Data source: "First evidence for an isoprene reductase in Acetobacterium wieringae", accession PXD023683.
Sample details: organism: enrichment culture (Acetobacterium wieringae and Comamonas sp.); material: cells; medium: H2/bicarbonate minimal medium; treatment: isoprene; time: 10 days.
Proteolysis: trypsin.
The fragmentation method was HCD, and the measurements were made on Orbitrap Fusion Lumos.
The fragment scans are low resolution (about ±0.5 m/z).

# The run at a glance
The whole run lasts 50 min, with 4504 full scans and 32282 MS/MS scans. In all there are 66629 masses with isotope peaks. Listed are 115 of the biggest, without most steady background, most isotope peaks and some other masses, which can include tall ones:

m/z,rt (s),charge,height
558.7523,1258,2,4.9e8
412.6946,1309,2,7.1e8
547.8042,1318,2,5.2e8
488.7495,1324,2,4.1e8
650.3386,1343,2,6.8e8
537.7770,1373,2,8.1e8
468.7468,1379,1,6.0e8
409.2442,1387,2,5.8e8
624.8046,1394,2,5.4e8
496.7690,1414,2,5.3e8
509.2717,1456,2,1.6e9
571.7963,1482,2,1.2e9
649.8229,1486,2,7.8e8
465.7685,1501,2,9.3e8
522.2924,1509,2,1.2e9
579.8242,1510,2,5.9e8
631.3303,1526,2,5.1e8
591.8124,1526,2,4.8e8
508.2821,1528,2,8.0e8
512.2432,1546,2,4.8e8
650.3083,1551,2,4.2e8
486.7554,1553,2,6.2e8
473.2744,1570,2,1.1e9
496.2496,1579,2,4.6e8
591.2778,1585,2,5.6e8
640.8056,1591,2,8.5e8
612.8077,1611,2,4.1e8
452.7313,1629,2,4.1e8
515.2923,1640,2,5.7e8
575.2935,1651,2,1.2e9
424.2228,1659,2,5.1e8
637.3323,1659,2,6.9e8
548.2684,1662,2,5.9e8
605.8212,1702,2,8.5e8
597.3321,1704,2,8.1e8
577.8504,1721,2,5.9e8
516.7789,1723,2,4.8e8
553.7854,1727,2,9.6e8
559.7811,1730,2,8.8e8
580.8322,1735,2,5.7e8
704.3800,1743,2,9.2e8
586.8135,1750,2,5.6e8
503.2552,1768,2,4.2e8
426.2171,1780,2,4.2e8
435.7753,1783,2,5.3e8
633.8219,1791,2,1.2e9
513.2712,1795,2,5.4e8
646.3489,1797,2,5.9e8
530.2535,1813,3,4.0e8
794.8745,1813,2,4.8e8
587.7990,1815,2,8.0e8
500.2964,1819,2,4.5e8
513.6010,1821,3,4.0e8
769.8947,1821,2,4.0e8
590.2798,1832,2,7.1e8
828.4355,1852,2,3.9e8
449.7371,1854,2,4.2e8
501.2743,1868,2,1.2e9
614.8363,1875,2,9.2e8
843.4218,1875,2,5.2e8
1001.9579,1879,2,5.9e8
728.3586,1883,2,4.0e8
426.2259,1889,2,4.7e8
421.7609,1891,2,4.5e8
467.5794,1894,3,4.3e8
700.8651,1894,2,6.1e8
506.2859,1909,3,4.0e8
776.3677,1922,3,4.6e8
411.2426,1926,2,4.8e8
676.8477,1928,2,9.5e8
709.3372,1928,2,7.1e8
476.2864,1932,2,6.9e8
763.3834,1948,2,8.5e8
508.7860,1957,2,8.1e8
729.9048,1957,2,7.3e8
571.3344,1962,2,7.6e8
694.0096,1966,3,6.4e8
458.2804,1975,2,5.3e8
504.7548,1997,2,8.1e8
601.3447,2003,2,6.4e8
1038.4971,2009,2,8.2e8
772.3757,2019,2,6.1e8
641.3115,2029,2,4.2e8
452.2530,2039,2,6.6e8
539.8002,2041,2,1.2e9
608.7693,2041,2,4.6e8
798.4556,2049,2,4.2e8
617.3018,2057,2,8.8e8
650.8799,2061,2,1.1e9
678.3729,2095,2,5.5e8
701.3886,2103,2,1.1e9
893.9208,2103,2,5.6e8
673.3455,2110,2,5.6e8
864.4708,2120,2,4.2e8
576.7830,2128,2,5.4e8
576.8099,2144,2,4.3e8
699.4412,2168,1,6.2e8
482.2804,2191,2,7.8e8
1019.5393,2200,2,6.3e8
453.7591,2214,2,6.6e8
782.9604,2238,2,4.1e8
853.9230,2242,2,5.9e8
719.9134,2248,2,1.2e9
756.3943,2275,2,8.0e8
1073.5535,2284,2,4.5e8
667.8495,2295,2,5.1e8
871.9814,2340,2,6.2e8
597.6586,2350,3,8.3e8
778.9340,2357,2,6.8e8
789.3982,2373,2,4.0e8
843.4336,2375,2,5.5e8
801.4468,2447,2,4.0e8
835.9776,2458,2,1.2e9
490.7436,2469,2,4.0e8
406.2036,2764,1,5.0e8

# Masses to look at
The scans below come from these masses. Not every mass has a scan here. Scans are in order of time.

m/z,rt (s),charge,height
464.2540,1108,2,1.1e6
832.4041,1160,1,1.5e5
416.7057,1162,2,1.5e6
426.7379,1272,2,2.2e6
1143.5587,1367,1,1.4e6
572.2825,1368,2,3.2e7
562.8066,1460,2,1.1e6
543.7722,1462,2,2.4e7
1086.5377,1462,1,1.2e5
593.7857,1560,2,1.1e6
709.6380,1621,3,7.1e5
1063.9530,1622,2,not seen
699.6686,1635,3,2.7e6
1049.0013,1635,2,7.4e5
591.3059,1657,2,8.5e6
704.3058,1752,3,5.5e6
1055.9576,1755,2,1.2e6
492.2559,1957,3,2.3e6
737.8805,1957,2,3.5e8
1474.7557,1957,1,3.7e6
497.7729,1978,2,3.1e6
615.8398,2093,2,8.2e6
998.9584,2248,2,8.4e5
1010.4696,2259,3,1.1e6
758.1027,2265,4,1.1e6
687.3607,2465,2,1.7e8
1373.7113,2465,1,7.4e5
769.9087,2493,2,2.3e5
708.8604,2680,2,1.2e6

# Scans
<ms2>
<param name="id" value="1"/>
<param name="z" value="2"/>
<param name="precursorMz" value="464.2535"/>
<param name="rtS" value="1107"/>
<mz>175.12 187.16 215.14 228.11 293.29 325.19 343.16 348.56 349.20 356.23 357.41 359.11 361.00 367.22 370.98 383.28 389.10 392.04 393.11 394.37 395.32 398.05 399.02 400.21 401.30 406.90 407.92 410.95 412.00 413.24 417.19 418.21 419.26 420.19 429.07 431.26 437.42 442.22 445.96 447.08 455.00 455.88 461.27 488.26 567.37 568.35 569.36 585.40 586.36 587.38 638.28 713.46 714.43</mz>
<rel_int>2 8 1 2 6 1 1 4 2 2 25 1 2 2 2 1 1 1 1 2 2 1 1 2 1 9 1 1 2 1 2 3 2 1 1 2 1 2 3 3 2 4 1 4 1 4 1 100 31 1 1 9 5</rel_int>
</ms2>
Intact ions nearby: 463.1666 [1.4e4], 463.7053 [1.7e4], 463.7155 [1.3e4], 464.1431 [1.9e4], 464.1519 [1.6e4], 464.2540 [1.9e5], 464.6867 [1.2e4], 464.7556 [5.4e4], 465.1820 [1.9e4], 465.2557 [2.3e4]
Peaks accounted for: 187.16 a(2), 293.29 y(5)^2+, 357.41 y(6)^2+, 400.21 y(3)-NH3, 406.90 y(7)^2+, 488.26 y(4), 568.35 y(5)-NH3, 569.36 y(5)-NH3 iso1, 585.40 y(5), 586.36 y(5) iso1, 713.46 y(6), 714.43 y(6) iso1
Shortlist:
1. DVKPANQR, 0.90
2. ERGLEPAR, 0.05

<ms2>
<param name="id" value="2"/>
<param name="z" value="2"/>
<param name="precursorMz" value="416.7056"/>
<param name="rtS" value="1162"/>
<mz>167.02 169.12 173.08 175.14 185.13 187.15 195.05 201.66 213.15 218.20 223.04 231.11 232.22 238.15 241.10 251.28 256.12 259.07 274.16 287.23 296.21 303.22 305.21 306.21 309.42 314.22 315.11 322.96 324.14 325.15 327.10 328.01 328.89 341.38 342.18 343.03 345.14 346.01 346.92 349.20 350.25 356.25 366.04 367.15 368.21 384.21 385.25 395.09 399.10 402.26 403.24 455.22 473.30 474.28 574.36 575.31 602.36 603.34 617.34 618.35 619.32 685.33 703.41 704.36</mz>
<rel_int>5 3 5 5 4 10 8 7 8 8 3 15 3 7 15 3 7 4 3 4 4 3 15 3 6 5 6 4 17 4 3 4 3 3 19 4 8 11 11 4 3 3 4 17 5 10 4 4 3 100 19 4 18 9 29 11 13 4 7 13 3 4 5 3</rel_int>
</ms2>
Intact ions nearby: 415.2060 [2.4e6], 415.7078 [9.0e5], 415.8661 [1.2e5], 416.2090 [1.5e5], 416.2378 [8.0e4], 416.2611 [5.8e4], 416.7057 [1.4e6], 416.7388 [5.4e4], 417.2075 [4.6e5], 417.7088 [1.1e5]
Peaks accounted for: 218.20 y(2), 231.11 a(2), 241.10 b(2)-H2O, 259.07 b(2), 287.23 y(3)-H2O, 305.21 y(3), 342.18 b(3)-H2O, 384.21 y(4)-H2O, 402.26 y(4), 403.24 y(4) iso1, 473.30 y(5), 574.36 y(6), 575.31 y(6) iso1, 685.33 y(7)-H2O, 703.41 y(7), 704.36 y(7) iso1
Shortlist:
1. EETAPSAK, 0.98

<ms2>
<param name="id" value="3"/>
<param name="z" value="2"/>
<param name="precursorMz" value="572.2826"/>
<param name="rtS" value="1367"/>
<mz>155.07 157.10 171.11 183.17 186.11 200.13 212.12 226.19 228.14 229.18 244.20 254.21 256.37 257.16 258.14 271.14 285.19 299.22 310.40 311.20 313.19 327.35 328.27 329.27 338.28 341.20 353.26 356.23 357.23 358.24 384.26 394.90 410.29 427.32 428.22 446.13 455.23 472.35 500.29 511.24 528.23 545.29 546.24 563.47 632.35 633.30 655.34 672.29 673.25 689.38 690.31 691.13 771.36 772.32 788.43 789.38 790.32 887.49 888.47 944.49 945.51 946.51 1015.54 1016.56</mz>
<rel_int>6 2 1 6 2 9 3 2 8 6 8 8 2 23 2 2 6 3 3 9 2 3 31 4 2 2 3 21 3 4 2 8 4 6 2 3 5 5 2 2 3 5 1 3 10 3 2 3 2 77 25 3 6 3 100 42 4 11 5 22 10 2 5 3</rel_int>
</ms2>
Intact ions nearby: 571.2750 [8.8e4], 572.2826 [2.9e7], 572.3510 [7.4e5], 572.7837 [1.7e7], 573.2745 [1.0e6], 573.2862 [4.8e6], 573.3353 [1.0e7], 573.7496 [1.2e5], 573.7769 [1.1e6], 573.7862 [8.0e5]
Peaks accounted for: 200.13 b(3), 226.19 y(2)-H2O, 244.20 y(2), 257.16 b(4), 328.27 a(5), 356.23 b(5), 357.23 b(5) iso1, 358.24 y(3), 394.90 y(7)^2+, 427.32 a(6), 472.35 y(4), 563.47 precursor-H2O^2+, 632.35 y(5), 633.30 y(5) iso1, 689.38 y(6), 690.31 y(6) iso1, 771.36 y(7)-NH3, 772.32 y(7)-NH3 iso1, 788.43 y(7), 789.38 y(7) iso1, 887.49 y(8), 888.47 y(8) iso1, 944.49 y(9), 945.51 y(9) iso1, 1015.54 y(10), 1016.56 y(10) iso1
Shortlist:
1. GAAGVVGC[+57.0215]NNPK, 0.99

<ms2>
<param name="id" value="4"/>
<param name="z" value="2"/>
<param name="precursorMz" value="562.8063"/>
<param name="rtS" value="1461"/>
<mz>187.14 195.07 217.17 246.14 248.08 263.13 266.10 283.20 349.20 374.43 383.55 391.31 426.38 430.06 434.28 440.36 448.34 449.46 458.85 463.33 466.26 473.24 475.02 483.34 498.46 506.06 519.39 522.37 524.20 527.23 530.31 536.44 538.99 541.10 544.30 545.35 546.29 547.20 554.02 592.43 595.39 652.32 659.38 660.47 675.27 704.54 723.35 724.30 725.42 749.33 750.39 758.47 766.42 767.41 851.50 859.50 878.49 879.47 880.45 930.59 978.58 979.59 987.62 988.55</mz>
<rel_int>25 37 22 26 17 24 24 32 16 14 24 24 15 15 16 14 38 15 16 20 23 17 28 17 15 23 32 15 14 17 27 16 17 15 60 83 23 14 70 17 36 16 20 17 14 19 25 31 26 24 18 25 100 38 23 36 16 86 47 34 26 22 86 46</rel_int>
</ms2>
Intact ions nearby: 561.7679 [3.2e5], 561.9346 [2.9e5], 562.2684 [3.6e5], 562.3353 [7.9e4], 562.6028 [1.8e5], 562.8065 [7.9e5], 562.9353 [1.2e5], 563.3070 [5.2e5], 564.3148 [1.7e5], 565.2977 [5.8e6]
Peaks accounted for: 195.07 b(2), 246.14 y(2), 248.08 b(3)-H2O, 266.10 b(3), 349.20 b(4)-H2O, 466.26 b(5), 473.24 y(4), 530.31 y(5), 554.02 precursor-H2O^2+, 595.39 b(6), 652.32 b(7), 659.38 y(6), 749.33 b(8)-NH3, 758.47 y(7), 766.42 b(8), 767.41 b(8) iso1, 851.50 a(9), 859.50 y(8), 879.47 b(9), 880.45 b(9) iso1, 930.59 y(9), 978.58 b(10), 987.62 y(10), 988.55 y(10) iso1
Shortlist:
1. HGATVEGNIVK, 0.99

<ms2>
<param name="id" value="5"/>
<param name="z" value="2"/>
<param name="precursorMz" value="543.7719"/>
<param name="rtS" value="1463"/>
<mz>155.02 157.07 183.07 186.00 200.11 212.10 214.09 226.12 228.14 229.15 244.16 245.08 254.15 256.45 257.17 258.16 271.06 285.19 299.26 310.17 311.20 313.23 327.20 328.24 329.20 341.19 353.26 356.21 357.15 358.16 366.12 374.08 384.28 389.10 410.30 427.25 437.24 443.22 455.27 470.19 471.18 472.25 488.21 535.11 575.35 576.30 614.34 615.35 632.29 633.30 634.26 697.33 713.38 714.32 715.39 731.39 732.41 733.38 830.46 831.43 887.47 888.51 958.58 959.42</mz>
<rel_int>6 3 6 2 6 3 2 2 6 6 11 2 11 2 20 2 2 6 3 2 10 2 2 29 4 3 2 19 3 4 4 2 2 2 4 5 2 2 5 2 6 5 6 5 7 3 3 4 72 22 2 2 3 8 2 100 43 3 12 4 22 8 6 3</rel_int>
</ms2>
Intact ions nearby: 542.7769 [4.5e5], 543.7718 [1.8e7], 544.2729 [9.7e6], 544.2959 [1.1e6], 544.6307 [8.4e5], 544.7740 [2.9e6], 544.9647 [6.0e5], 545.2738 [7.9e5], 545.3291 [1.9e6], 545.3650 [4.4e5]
Against scan 3, the neutral mass is about 57.02 Da lighter. Recurring here: scan 3's b(3), b(4), b(5), y(2), y(3) and y(4). Moved by the same mass: scan 3's y(5) to 575.35, y(6) to 632.29, y(7) to 731.39, y(8) to 830.46, y(9) to 887.47.
Peaks accounted for: 200.11 b(3), 226.12 y(2)-H2O, 244.16 y(2), 257.17 b(4), 328.24 a(5), 341.19 y(3)-NH3, 356.21 b(5), 357.15 b(5) iso1, 358.16 y(3), 427.25 a(6), 437.24 b(6)-H2O, 472.25 y(4), 575.35 y(5), 576.30 y(5) iso1, 614.34 y(6)-H2O, 615.35 b(8), 632.29 y(6), 633.30 y(6) iso1, 713.38 y(7)-H2O, 714.32 y(7)-NH3, 715.39 y(7)-NH3 iso1, 731.39 y(7), 732.41 y(7) iso1, 830.46 y(8), 831.43 y(8) iso1, 887.47 y(9), 888.51 y(9) iso1, 958.58 y(10), 959.42 y(10) iso1
Shortlist:
1. GAAGVVGCNNPK, 0.99

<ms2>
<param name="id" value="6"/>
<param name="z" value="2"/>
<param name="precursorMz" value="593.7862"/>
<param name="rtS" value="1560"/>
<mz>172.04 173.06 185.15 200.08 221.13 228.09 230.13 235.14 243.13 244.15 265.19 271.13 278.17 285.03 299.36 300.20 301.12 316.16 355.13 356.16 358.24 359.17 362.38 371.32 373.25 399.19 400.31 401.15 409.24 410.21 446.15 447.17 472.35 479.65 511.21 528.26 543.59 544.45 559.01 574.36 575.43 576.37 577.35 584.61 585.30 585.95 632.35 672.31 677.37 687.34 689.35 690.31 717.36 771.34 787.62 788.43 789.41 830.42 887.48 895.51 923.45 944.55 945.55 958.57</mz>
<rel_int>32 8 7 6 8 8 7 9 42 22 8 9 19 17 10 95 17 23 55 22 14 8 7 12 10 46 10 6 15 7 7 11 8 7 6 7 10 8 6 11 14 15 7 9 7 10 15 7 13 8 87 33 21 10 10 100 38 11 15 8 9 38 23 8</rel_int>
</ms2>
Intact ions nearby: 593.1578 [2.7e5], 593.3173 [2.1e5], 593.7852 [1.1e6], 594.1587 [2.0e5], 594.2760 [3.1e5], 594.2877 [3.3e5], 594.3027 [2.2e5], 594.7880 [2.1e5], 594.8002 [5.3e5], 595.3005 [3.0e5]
Compared with scan 3, the neutral mass is about 43.01 Da heavier. Shared peaks include that scan's y(2), y(3), y(4), y(5), y(6), y(7), y(8) and y(9). Shifted by that mass: scan 3's b(3) to 243.13, b(4) to 300.20, b(5) to 399.19.
Peaks accounted for: 172.04 b(2), 243.13 b(3), 244.15 y(2), 300.20 b(4), 358.24 y(3), 371.32 a(5), 399.19 b(5), 400.31 b(5) iso1, 472.35 y(4), 632.35 y(5), 672.31 y(6)-NH3, 687.34 a(8), 689.35 y(6), 690.31 y(6) iso1, 771.34 y(7)-NH3, 788.43 y(7), 789.41 y(7) iso1, 887.48 y(8), 944.55 y(9), 945.55 y(9) iso1
Shortlist:
1. [+43.0058]-GAAGVVGC[+57.0215]NNPK, 0.90

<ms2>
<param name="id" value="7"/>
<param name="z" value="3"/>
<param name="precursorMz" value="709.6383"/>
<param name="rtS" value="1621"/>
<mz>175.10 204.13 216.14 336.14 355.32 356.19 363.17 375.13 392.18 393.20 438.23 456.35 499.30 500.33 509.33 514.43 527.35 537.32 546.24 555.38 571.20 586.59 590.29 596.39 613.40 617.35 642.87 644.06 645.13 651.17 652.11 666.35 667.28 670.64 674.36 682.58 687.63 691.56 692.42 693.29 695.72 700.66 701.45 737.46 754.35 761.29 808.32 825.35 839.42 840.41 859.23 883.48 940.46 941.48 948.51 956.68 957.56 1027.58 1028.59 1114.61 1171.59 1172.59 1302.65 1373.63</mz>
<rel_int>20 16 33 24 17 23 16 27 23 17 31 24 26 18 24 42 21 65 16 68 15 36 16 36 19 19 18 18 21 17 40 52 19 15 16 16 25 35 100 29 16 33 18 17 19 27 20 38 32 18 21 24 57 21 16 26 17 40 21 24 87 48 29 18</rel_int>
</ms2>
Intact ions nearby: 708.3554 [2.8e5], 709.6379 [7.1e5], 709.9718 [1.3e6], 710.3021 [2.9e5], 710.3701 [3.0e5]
Peaks accounted for: 216.14 b(2), 363.17 b(3), 438.23 y(3), 509.33 y(4), 514.43 y(9)^2+, 586.59 y(11)^2+, 590.29 b(5)-NH3, 596.39 y(5), 642.87 y(12)-H2O^2+, 645.13 b(12)^2+, 652.11 y(12)^2+, 687.63 y(13)^2+, 692.42 y(6)-H2O, 693.29 y(6)-H2O iso1, 754.35 b(6), 761.29 y(14)^2+, 808.32 b(7)-NH3, 825.35 b(7), 839.42 y(7), 840.41 y(7) iso1, 940.46 y(8), 941.48 y(8) iso1, 956.68 y(17)^2+, 1027.58 y(9), 1028.59 y(9) iso1, 1114.61 y(10), 1171.59 y(11), 1172.59 y(11) iso1, 1302.65 y(12), 1373.63 y(13)
Shortlist:
1. TNM[+15.9949]DEFAMGSSTENSAYKK, 0.99

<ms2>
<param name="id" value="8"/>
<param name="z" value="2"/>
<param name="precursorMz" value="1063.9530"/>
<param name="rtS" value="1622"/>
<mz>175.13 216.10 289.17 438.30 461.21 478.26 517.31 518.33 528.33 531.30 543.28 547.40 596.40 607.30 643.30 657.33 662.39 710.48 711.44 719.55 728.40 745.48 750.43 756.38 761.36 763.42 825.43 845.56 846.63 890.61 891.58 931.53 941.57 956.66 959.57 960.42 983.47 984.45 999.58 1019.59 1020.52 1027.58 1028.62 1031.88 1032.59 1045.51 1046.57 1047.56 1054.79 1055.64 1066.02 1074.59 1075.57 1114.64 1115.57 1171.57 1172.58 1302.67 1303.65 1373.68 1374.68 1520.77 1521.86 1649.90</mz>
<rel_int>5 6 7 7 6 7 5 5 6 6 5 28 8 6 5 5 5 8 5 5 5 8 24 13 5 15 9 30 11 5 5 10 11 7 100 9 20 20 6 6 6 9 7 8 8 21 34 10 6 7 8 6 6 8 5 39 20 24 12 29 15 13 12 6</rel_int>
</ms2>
Same neutral mass as scan 7, in a different charge state and at about the same time. Shared peaks include scan 7's y(3), y(5), y(9), y(10), y(11), y(12), y(13) and y(17)^2+.
Peaks accounted for: 216.10 b(2), 438.30 y(3), 461.21 b(4)-NH3, 478.26 b(4), 596.40 y(5), 607.30 b(5), 710.48 y(6), 711.44 y(6) iso1, 825.43 b(7) or y(15)^2+, 956.66 y(17)^2+, 1027.58 y(9), 1028.62 y(9) iso1, 1114.64 y(10), 1115.57 y(10) iso1, 1171.57 y(11), 1172.58 y(11) iso1, 1302.67 y(12), 1303.65 y(12) iso1, 1373.68 y(13), 1374.68 y(13) iso1, 1520.77 y(14), 1521.86 y(14) iso1, 1649.90 y(15)
Shortlist:
1. TNM[+15.9949]DEFAMGSSTENSAYKK, 0.99

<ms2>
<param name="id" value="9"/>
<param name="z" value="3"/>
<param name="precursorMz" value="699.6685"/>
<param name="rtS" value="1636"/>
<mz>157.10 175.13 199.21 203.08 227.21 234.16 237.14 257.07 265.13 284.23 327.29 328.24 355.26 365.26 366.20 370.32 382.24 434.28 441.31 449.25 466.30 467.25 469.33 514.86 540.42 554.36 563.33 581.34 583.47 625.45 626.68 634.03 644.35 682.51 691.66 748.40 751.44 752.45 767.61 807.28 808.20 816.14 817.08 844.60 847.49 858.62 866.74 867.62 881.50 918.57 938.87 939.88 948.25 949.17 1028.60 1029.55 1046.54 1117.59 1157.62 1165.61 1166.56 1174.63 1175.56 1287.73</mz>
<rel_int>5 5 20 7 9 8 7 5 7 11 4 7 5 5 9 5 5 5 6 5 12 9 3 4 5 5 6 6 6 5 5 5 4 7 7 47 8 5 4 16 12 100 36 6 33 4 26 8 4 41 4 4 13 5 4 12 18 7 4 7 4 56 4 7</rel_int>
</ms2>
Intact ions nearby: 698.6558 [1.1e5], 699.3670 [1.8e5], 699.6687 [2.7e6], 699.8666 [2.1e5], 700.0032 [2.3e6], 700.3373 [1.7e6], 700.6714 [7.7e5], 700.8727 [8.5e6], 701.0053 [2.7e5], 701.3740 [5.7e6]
Peaks accounted for: 175.13 a(2), 203.08 b(2), 234.16 y(2), 365.26 y(3), 366.20 b(3), 466.30 y(4), 563.33 y(5)-H2O, 581.34 y(5), 751.44 y(7), 767.61 y(14)^2+, 816.14 y(15)^2+, 866.74 y(16)^2+, 948.25 y(17)^2+
Shortlist:
1. SDYTPSRPVTNQGIDTMSK, 0.99

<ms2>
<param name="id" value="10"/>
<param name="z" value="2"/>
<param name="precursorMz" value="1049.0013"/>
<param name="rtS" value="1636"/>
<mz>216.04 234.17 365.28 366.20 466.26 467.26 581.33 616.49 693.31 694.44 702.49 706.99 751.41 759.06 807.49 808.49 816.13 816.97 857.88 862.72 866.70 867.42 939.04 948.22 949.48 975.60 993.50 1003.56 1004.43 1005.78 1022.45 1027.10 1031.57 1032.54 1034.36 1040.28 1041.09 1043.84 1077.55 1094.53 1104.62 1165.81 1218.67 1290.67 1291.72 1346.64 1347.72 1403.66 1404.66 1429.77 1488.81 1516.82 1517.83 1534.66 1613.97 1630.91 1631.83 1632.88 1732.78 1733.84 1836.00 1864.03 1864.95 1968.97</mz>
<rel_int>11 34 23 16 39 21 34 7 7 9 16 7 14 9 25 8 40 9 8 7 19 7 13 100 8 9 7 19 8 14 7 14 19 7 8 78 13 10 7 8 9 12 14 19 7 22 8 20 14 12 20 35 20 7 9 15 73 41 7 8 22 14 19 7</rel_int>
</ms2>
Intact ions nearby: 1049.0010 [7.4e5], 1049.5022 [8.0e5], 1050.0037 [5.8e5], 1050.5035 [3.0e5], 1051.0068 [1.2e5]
Same neutral mass as scan 9, at another charge and at about the same time. Recurring here: that scan's y(2), y(3), y(4), y(5), y(7), y(15)^2+, y(16)^2+ and y(17)^2+.
Peaks accounted for: 234.17 y(2), 365.28 y(3), 366.20 b(3), 466.26 y(4), 467.26 b(4), 581.33 y(5), 694.44 y(6), 702.49 b(13)^2+, 751.41 y(7), 807.49 b(7), 808.49 b(7) iso1, 816.13 y(15)^2+, 866.70 y(16)^2+, 939.04 y(17)-H2O^2+, 948.22 y(17)^2+, 975.60 a(9) or y(9)-H2O, 993.50 y(9), 1003.56 b(9), 1004.43 b(9) iso1, 1005.78 y(18)^2+, 1040.28 precursor-H2O^2+, 1077.55 y(10)-NH3, 1094.53 y(10), 1104.62 b(10), 1218.67 b(11), 1290.67 y(12), 1291.72 y(12) iso1, 1346.64 b(12), 1347.72 b(12) iso1, 1403.66 b(13), 1404.66 b(13) iso1, 1429.77 y(13)-NH3, 1488.81 a(14), 1516.82 b(14), 1517.83 b(14) iso1, 1613.97 b(15)-H2O or y(15)-NH3, 1630.91 y(15), 1631.83 b(15), 1632.88 b(15) iso1, 1732.78 b(16), 1733.84 b(16) iso1, 1864.03 b(17), 1864.95 b(17) iso1
Shortlist:
1. SDYTPSRPVTNQGIDTMSK, 0.99

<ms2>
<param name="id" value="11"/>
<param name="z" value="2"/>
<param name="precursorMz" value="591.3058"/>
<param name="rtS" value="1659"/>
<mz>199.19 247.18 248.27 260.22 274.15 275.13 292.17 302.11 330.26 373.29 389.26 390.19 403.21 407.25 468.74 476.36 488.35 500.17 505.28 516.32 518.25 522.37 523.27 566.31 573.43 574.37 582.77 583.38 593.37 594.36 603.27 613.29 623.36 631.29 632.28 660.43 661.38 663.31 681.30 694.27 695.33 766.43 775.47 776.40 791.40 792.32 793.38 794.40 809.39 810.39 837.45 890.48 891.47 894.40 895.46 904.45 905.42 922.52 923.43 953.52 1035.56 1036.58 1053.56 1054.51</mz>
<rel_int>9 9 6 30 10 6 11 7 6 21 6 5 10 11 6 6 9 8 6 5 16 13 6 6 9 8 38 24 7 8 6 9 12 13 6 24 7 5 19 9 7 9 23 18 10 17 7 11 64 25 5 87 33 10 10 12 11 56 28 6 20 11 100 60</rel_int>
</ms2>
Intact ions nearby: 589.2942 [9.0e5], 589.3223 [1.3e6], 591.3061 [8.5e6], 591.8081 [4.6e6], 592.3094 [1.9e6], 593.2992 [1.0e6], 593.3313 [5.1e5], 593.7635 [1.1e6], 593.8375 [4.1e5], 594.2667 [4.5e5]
Peaks accounted for: 260.22 y(2), 274.15 a(3), 302.11 b(3), 373.29 b(4), 389.26 y(3), 488.35 y(4), 582.77 precursor-H2O^2+, 623.36 b(6), 694.27 b(7), 775.47 b(8)-H2O, 809.39 y(7), 810.39 y(7) iso1, 904.45 b(9)-H2O, 922.52 b(9), 923.43 b(9) iso1, 1035.56 b(10), 1036.58 b(10) iso1
Shortlist:
1. SVDASYAVELK, 0.55
2. SVDSAYAVELK, 0.20
3. something unlisted, 0.25

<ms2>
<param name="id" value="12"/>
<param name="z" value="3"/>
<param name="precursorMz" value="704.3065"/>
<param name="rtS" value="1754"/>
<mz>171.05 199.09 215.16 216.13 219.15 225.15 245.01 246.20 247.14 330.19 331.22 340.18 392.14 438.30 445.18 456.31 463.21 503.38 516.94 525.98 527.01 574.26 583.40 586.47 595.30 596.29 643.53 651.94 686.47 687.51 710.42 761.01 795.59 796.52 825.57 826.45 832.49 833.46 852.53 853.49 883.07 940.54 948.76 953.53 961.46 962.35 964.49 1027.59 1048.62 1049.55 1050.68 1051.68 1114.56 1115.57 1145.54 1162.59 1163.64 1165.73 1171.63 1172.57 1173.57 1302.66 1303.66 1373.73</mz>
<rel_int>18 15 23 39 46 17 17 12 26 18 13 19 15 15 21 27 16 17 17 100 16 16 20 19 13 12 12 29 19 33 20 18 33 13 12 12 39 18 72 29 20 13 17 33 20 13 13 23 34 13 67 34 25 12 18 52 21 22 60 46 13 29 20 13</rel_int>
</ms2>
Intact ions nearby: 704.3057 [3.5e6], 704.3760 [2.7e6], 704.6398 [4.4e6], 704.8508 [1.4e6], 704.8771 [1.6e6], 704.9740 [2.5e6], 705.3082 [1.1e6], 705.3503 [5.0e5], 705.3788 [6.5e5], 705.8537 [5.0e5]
Against scan 8, this peptide measures about 15.99 Da lighter. The peaks in common include scan 8's b(2), y(3), y(6), y(9), y(10), y(11), y(12) and y(13). Moved by the same mass, divided by the ion's charge: that scan's y(17)^2+ to 948.76.
Peaks accounted for: 199.09 b(2)-NH3, 216.13 b(2), 330.19 b(3)-NH3, 438.30 y(3), 445.18 b(4)-NH3, 574.26 b(5)-NH3, 586.47 y(11)^2+ or b(11)^2+, 651.94 y(12)^2+, 687.51 y(13)^2+, 710.42 y(6), 761.01 y(14)^2+, 825.57 y(15)^2+, 883.07 y(16)^2+, 940.54 y(8), 948.76 y(17)^2+, 1027.59 y(9), 1114.56 y(10), 1115.57 y(10) iso1, 1171.63 y(11), 1172.57 y(11) iso1, 1302.66 y(12), 1303.66 y(12) iso1, 1373.73 y(13)
Shortlist:
1. TNMDEFAMGSSTENSAYKK, 0.99

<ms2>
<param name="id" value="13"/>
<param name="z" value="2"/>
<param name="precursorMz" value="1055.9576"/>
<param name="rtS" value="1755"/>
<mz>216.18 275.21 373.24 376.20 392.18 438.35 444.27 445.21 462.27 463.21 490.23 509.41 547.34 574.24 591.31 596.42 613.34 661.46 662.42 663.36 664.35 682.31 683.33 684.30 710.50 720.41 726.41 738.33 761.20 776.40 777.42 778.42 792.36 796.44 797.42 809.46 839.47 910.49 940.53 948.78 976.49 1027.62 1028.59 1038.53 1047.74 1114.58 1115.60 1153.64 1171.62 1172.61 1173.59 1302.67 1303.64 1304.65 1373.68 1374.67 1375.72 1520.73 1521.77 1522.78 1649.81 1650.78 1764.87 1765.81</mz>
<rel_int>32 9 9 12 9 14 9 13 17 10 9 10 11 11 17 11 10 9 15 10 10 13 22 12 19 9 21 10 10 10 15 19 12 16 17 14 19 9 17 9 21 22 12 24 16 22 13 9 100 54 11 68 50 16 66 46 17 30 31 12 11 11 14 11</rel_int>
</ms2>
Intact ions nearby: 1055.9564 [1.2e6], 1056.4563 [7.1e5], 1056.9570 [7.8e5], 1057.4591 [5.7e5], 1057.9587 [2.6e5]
The same neutral mass as scan 12, in a different charge state and at about the same time. Recurring here: that scan's y(6), y(8), y(9), y(10), y(11), y(12), y(13) and y(14)^2+.
Peaks accounted for: 216.18 b(2), 275.21 y(2), 438.35 y(3), 444.27 b(4)-H2O, 445.21 b(4)-NH3, 462.27 b(4), 509.41 y(4), 574.24 b(5)-NH3, 591.31 b(5), 596.42 y(5), 710.50 y(6), 720.41 b(6)-H2O, 738.33 b(6), 761.20 y(14)^2+, 792.36 b(7)-NH3, 809.46 b(7), 839.47 y(7), 940.53 y(8), 1027.62 y(9), 1028.59 y(9) iso1, 1114.58 y(10), 1115.60 y(10) iso1, 1171.62 y(11), 1172.61 y(11) iso1, 1302.67 y(12), 1303.64 y(12) iso1, 1373.68 y(13), 1374.67 y(13) iso1, 1520.73 y(14), 1521.77 y(14) iso1, 1649.81 y(15), 1650.78 y(15) iso1, 1764.87 y(16), 1765.81 y(16) iso1
Shortlist:
1. TNMDEFAMGSSTENSAYKK, 0.99

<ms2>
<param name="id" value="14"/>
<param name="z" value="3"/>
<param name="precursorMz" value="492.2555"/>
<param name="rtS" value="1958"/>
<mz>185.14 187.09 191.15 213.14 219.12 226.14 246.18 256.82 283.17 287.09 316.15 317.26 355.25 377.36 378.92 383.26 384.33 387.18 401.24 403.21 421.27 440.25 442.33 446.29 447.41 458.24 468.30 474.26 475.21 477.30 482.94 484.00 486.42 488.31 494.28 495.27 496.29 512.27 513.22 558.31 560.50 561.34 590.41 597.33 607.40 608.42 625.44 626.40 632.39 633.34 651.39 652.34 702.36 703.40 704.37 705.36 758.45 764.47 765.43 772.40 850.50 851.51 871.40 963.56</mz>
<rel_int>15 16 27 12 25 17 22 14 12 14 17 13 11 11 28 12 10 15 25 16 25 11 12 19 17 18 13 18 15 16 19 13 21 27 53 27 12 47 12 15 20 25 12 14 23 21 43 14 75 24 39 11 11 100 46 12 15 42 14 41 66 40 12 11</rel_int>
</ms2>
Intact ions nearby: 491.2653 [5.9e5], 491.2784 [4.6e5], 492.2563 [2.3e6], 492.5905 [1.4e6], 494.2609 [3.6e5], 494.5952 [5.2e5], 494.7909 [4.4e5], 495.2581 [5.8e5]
Peaks accounted for: 246.18 y(2), 287.09 b(4), 317.26 y(3), 446.29 y(4), 486.42 precursor-H2O^3+, 494.28 b(6)-H2O, 512.27 b(6), 513.22 b(6) iso1, 561.34 y(5), 607.40 b(7)-H2O, 625.44 b(7), 626.40 b(7) iso1, 632.39 y(6), 633.34 y(6) iso1, 703.40 y(7), 704.37 y(7) iso1, 772.40 b(8), 850.50 y(8), 851.51 y(8) iso1, 963.56 y(9)
Shortlist:
1. TGAGPQIFAADEAVK, 0.99

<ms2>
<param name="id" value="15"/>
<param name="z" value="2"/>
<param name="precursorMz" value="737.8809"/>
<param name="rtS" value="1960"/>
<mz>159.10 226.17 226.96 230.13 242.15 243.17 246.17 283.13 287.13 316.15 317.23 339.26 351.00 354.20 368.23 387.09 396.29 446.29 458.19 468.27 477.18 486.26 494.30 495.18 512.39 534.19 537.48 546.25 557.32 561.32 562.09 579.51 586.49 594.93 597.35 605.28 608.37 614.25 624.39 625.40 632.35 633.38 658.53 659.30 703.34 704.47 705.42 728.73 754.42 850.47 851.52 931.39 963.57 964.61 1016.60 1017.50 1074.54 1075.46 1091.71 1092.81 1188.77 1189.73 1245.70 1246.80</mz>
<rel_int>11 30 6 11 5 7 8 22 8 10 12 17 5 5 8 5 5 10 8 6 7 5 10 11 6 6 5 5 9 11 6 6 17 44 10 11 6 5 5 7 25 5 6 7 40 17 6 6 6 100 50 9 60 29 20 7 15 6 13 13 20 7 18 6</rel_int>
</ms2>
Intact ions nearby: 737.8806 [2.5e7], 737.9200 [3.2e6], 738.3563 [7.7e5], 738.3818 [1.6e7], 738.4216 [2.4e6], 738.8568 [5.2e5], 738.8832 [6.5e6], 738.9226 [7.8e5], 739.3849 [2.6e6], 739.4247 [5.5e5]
Same neutral mass as scan 14, at another charge and at about the same time. Recurring here: scan 14's y(2), y(3), y(4), y(5), y(6), y(7), y(8) and y(9).
Peaks accounted for: 159.10 b(2), 230.13 b(3), 246.17 y(2), 287.13 b(4), 317.23 y(3), 446.29 y(4), 494.30 b(6)-H2O, 495.18 b(6)-NH3, 512.39 b(6), 546.25 y(10)^2+, 561.32 y(5), 594.93 y(11)^2+, 597.35 a(7), 608.37 b(7)-NH3, 625.40 b(7), 632.35 y(6), 633.38 y(6) iso1, 703.34 y(7), 704.47 y(7) iso1, 754.42 b(8)-H2O, 850.47 y(8), 851.52 y(8) iso1, 963.57 y(9), 964.61 y(9) iso1, 1074.54 y(10)-NH3, 1075.46 y(10)-NH3 iso1, 1091.71 y(10), 1188.77 y(11), 1189.73 y(11) iso1, 1245.70 y(12), 1246.80 y(12) iso1
Shortlist:
1. TGAGPQIFAADEAVK, 0.99

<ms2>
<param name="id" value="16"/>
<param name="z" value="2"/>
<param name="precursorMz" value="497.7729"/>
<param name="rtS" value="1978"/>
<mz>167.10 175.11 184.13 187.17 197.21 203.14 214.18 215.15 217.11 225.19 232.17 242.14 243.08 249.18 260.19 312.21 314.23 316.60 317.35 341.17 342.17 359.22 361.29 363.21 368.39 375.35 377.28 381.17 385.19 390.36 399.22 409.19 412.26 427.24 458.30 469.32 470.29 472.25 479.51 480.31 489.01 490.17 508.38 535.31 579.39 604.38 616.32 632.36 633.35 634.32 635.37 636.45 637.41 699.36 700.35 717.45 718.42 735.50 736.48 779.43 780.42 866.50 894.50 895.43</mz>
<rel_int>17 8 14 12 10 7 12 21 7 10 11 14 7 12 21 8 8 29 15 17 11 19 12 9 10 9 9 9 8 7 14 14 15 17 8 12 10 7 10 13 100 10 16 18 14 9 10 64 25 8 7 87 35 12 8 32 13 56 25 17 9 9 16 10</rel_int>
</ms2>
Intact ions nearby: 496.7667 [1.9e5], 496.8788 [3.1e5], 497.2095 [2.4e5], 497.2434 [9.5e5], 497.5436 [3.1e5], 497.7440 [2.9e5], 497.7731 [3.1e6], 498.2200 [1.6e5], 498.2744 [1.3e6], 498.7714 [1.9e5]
Peaks accounted for: 232.17 a(2), 242.14 b(2)-H2O, 260.19 b(2) or y(2), 341.17 b(3)-H2O, 359.22 b(3), 361.29 y(3), 368.39 y(7)^2+, 399.22 b(4)-NH3, 469.32 b(5)-H2O, 489.01 precursor-H2O^2+, 508.38 y(4), 579.39 y(5), 616.32 b(6)-H2O, 634.32 b(6), 636.45 y(6), 637.41 y(6) iso1, 717.45 b(7)-H2O or y(7)-H2O, 735.50 y(7), 736.48 y(7) iso1, 866.50 y(8)
Shortlist:
1. QMVGAFTIK, 0.99

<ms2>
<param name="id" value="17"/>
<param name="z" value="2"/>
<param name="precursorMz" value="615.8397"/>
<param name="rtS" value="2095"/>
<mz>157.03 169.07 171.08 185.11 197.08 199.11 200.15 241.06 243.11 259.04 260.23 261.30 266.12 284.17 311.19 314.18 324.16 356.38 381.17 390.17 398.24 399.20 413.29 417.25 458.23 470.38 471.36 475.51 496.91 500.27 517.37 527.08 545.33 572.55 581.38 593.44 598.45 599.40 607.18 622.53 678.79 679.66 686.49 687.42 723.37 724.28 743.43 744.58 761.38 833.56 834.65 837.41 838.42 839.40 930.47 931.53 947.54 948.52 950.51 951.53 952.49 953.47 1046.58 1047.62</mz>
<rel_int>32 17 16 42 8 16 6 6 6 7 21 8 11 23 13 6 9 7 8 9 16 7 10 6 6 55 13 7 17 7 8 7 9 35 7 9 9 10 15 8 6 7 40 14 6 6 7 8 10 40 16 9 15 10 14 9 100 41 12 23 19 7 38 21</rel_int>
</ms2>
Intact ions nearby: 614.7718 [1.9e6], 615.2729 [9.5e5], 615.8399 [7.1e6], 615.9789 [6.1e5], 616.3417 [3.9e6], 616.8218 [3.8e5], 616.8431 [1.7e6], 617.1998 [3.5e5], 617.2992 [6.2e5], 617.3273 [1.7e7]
Peaks accounted for: 157.03 a(2), 185.11 b(2), 243.11 y(2)-NH3, 260.23 y(2), 266.12 b(3)-H2O, 284.17 b(3), 356.38 y(3)-NH3, 381.17 b(4)-NH3, 398.24 b(4), 417.25 y(7)^2+, 470.38 y(4), 471.36 y(4) iso1, 517.37 a(5), 545.33 b(5), 572.55 y(10)^2+, 581.38 y(5)-H2O, 599.40 y(5), 607.18 precursor-H2O^2+, 686.49 y(6), 687.42 y(6) iso1, 743.43 b(7)-H2O, 761.38 b(7), 833.56 y(7), 834.65 y(7) iso1, 930.47 y(8)-NH3, 931.53 y(8)-NH3 iso1, 947.54 y(8), 948.52 y(8) iso1, 1046.58 y(9), 1047.62 y(9) iso1
Shortlist:
1. SPVNFSEPLLK, 0.99

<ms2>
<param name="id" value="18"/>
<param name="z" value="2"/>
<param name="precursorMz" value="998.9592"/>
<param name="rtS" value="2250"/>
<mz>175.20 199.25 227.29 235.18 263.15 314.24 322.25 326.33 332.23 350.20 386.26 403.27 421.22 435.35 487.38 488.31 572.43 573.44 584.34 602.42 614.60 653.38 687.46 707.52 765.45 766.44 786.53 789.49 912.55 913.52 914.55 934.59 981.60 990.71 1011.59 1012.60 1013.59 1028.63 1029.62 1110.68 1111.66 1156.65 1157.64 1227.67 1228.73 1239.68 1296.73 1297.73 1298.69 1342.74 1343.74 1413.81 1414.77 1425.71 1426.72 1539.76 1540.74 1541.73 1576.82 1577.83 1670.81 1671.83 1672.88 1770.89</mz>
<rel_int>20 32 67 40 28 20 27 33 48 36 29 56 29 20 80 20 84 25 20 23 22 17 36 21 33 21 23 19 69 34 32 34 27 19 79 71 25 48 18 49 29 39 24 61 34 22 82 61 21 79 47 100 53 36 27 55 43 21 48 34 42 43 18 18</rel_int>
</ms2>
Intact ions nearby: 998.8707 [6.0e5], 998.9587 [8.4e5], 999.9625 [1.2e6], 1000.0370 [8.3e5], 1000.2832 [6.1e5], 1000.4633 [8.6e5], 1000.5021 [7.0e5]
Peaks accounted for: 175.20 y(1), 235.18 a(2), 263.15 b(2), 322.25 y(2) or a(3), 332.23 b(3)-H2O, 350.20 b(3), 403.27 b(4)-H2O, 421.22 b(4), 435.35 y(3), 572.43 y(4), 573.44 y(4) iso1, 584.34 b(5), 614.60 y(10)^2+, 687.46 y(5), 707.52 y(12)^2+, 786.53 y(6), 1028.63 y(8), 1029.62 y(8) iso1, 1156.65 y(9), 1157.64 y(9) iso1, 1227.67 y(10), 1228.73 y(10) iso1, 1342.74 y(11), 1343.74 y(11) iso1, 1413.81 y(12), 1414.77 y(12) iso1, 1425.71 b(13), 1426.72 b(13) iso1, 1576.82 y(13), 1577.83 y(13) iso1
Shortlist:
1. DFSAYADAQNQVDHLFR, 0.99

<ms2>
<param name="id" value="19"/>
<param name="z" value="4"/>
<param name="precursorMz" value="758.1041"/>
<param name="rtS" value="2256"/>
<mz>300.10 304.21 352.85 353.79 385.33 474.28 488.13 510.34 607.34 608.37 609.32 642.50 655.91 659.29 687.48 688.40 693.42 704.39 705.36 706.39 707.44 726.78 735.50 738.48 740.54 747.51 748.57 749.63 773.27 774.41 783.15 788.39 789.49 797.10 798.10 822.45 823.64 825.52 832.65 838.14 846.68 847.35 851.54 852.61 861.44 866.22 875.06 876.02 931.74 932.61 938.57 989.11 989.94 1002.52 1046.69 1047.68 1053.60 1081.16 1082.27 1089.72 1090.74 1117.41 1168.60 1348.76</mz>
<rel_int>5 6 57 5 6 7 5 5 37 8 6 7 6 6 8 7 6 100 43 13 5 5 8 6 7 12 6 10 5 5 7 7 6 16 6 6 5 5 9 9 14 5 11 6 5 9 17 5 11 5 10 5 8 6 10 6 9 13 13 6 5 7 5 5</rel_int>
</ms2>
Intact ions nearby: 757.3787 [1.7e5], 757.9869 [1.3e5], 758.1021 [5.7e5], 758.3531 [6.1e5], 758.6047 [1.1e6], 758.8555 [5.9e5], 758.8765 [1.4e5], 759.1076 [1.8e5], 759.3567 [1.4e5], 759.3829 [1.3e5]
Peaks accounted for: 352.85 y(6)^2+, 474.28 b(4), 510.34 y(4), 607.34 y(5), 608.37 y(5) iso1, 659.29 b(6), 687.48 y(6)-NH3, 704.39 y(6), 705.36 y(6) iso1, 747.51 b(13)^2+, 773.27 b(7), 797.10 b(14)^2+, 846.68 b(15)^2+, 851.54 y(7), 852.61 y(7) iso1, 866.22 b(16)-H2O^2+, 875.06 b(16)^2+, 931.74 b(17)^2+, 938.57 y(8), 989.11 b(18)^2+, 1002.52 b(9), 1046.69 b(19)^2+, 1053.60 y(9), 1081.16 b(20)-H2O^2+, 1117.41 b(10), 1168.60 y(10)
Shortlist:
1. KTEDNANNDDKTFVVGLDDSFPPMGFR, 0.99

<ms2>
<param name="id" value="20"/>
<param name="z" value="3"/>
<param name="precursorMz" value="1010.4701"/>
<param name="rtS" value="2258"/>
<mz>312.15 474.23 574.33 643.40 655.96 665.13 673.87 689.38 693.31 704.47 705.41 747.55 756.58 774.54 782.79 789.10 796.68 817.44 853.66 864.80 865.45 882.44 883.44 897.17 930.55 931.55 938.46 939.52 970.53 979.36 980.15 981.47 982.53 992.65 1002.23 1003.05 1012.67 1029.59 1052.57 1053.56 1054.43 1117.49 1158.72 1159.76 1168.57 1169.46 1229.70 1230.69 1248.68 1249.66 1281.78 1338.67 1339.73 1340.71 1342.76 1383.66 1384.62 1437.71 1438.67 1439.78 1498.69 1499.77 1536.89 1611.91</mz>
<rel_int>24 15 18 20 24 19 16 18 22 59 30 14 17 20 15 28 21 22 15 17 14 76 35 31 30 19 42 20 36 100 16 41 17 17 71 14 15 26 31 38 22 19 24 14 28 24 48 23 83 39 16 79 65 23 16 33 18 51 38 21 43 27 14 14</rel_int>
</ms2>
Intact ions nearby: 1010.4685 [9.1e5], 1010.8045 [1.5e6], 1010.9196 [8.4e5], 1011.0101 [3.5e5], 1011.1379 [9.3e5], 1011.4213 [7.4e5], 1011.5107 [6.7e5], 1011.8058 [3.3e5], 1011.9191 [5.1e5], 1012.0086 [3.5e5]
The same neutral mass as scan 19, in a different charge state and at about the same time. Shared peaks include that scan's b(4), b(10), b(13)^2+, y(6), y(8), y(9) and y(10).
Peaks accounted for: 474.23 b(4), 673.87 b(12)^2+, 704.47 y(6), 705.41 y(6) iso1, 747.55 b(13)^2+, 938.46 y(8), 939.52 y(8) iso1, 1053.56 y(9), 1054.43 y(9) iso1, 1117.49 b(10), 1168.57 y(10), 1169.46 y(10) iso1, 1281.78 y(11), 1338.67 y(12), 1339.73 y(12) iso1, 1437.71 y(13), 1438.67 y(13) iso1, 1536.89 y(14)
Shortlist:
1. KTEDNANNDDKTFVVGLDDSFPPMGFR, 0.90

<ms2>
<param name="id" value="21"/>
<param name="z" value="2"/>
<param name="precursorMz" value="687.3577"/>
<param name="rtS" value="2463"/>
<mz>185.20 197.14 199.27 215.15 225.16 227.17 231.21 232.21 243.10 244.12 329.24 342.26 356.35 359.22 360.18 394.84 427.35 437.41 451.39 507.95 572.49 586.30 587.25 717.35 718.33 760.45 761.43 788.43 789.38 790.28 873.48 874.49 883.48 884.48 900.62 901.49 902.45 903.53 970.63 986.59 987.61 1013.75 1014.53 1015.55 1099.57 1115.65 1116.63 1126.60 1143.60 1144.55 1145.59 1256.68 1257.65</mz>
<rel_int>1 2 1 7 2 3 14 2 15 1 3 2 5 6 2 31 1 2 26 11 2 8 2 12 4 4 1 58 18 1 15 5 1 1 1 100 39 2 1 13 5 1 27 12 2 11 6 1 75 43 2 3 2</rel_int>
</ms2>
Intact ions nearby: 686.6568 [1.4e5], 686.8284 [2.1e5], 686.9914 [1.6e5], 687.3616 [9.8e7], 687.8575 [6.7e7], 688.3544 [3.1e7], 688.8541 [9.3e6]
Peaks accounted for: 197.14 b(2)-NH3, 231.21 y(2), 329.24 b(3), 342.26 y(3)-H2O, 359.22 b(7)^2+, 394.84 b(8)^2+, 451.39 b(9)^2+, 507.95 b(10)^2+, 586.30 b(6), 587.25 b(6) iso1, 717.35 b(7), 718.33 b(7) iso1, 760.45 a(8), 788.43 y(7), 789.38 y(7) iso1, 873.48 a(9), 883.48 b(9)-H2O, 901.49 b(9), 902.45 b(9) iso1, 986.59 a(10), 1014.53 b(10), 1015.55 b(10) iso1, 1115.65 a(11), 1143.60 b(11), 1144.55 b(11) iso1, 1256.68 b(12), 1257.65 b(12) iso1
Shortlist:
1. RGDGAEMAIIELV, 0.98

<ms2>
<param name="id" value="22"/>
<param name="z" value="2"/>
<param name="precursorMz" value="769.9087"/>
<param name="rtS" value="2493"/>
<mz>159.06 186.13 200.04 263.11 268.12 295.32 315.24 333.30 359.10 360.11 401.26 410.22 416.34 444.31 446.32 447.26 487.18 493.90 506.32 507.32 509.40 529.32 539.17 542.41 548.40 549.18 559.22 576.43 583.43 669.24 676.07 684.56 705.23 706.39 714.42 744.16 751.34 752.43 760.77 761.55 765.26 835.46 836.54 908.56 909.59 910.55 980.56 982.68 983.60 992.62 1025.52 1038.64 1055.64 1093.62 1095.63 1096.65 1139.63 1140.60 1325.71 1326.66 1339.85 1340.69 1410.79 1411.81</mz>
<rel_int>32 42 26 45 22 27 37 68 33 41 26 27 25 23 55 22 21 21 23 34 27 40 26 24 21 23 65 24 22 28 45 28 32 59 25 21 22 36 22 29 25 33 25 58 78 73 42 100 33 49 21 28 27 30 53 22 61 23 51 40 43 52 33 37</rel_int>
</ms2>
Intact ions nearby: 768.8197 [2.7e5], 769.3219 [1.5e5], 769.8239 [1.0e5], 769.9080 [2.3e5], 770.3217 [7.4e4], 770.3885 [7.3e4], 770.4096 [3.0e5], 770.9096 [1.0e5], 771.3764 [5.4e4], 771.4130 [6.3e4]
Peaks accounted for: 200.04 b(2), 315.24 b(3), 333.30 y(3), 416.34 a(4), 444.31 b(4), 446.32 y(4), 447.26 y(4) iso1, 542.41 y(5)-NH3, 548.40 y(9)^2+, 559.22 y(5), 706.39 y(6), 760.77 precursor-H2O^2+, 835.46 y(7), 980.56 b(8), 982.68 y(8), 983.60 y(8) iso1, 1093.62 b(9), 1095.63 y(9), 1096.65 y(9) iso1, 1339.85 y(11), 1410.79 y(12)
Shortlist:
1. KADEIFEFLLGEK, 0.99

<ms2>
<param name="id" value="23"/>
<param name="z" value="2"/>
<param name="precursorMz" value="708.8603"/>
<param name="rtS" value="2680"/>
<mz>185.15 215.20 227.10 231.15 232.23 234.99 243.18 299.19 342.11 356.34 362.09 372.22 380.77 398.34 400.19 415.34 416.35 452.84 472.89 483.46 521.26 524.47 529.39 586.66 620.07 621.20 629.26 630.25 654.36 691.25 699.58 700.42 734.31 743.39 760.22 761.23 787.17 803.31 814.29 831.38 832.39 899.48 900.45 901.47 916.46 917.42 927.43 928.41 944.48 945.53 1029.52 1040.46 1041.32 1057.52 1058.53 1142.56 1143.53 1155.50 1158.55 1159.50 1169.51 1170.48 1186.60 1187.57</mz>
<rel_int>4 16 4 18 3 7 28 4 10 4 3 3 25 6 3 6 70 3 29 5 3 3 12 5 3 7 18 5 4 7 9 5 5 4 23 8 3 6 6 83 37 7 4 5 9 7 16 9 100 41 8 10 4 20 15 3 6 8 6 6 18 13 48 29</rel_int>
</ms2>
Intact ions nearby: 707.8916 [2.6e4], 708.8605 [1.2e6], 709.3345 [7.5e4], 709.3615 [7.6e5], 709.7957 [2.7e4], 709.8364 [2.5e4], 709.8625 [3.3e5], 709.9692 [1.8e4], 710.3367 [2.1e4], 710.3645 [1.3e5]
Peaks accounted for: 231.15 y(2), 342.11 y(3)-H2O, 372.22 b(3), 380.77 b(7)^2+, 416.35 b(8)^2+, 472.89 b(9)^2+, 529.39 b(10)^2+, 629.26 b(6), 630.25 b(6) iso1, 743.39 b(7)-NH3, 760.22 b(7), 761.23 b(7) iso1, 803.31 a(8), 814.29 b(8)-NH3, 831.38 b(8), 832.39 b(8) iso1, 899.48 y(8)-H2O, 900.45 y(8)-H2O iso1, 916.46 a(9), 927.43 b(9)-NH3, 928.41 b(9)-NH3 iso1, 944.48 b(9), 945.53 b(9) iso1, 1029.52 a(10), 1040.46 b(10)-NH3, 1041.32 b(10)-NH3 iso1, 1057.52 b(10), 1058.53 b(10) iso1, 1142.56 y(11)-H2O, 1158.55 a(11), 1169.51 b(11)-NH3, 1170.48 b(11)-NH3 iso1, 1186.60 b(11), 1187.57 b(11) iso1
Shortlist:
1. [+43.0058]-RGDGAEMAIIELV, 0.35
2. something unlisted, 0.65

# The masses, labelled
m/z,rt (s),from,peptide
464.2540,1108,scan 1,DVKPANQR
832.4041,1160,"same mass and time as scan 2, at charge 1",EETAPSAK
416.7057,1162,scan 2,EETAPSAK
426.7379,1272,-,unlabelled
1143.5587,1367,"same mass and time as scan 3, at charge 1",GAAGVVGC[+57.0215]NNPK
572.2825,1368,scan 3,GAAGVVGC[+57.0215]NNPK
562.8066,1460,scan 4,HGATVEGNIVK
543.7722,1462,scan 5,GAAGVVGCNNPK
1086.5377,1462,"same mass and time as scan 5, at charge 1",GAAGVVGCNNPK
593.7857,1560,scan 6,[+43.0058]-GAAGVVGC[+57.0215]NNPK
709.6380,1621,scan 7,TNM[+15.9949]DEFAMGSSTENSAYKK
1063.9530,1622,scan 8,TNM[+15.9949]DEFAMGSSTENSAYKK
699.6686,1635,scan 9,SDYTPSRPVTNQGIDTMSK
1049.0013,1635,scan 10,SDYTPSRPVTNQGIDTMSK
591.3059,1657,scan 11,SVDASYAVELK (uncertain)
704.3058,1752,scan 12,TNMDEFAMGSSTENSAYKK
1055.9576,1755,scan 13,TNMDEFAMGSSTENSAYKK
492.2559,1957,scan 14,TGAGPQIFAADEAVK
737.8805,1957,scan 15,TGAGPQIFAADEAVK
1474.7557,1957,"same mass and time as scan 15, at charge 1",TGAGPQIFAADEAVK
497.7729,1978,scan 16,QMVGAFTIK
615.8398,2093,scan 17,SPVNFSEPLLK
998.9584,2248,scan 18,DFSAYADAQNQVDHLFR
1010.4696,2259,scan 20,KTEDNANNDDKTFVVGLDDSFPPMGFR
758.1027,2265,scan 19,KTEDNANNDDKTFVVGLDDSFPPMGFR
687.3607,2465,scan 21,RGDGAEMAIIELV
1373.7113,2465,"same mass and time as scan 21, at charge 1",RGDGAEMAIIELV
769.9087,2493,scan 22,KADEIFEFLLGEK
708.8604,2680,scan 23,[+43.0058]-RGDGAEMAIIELV (only a guess)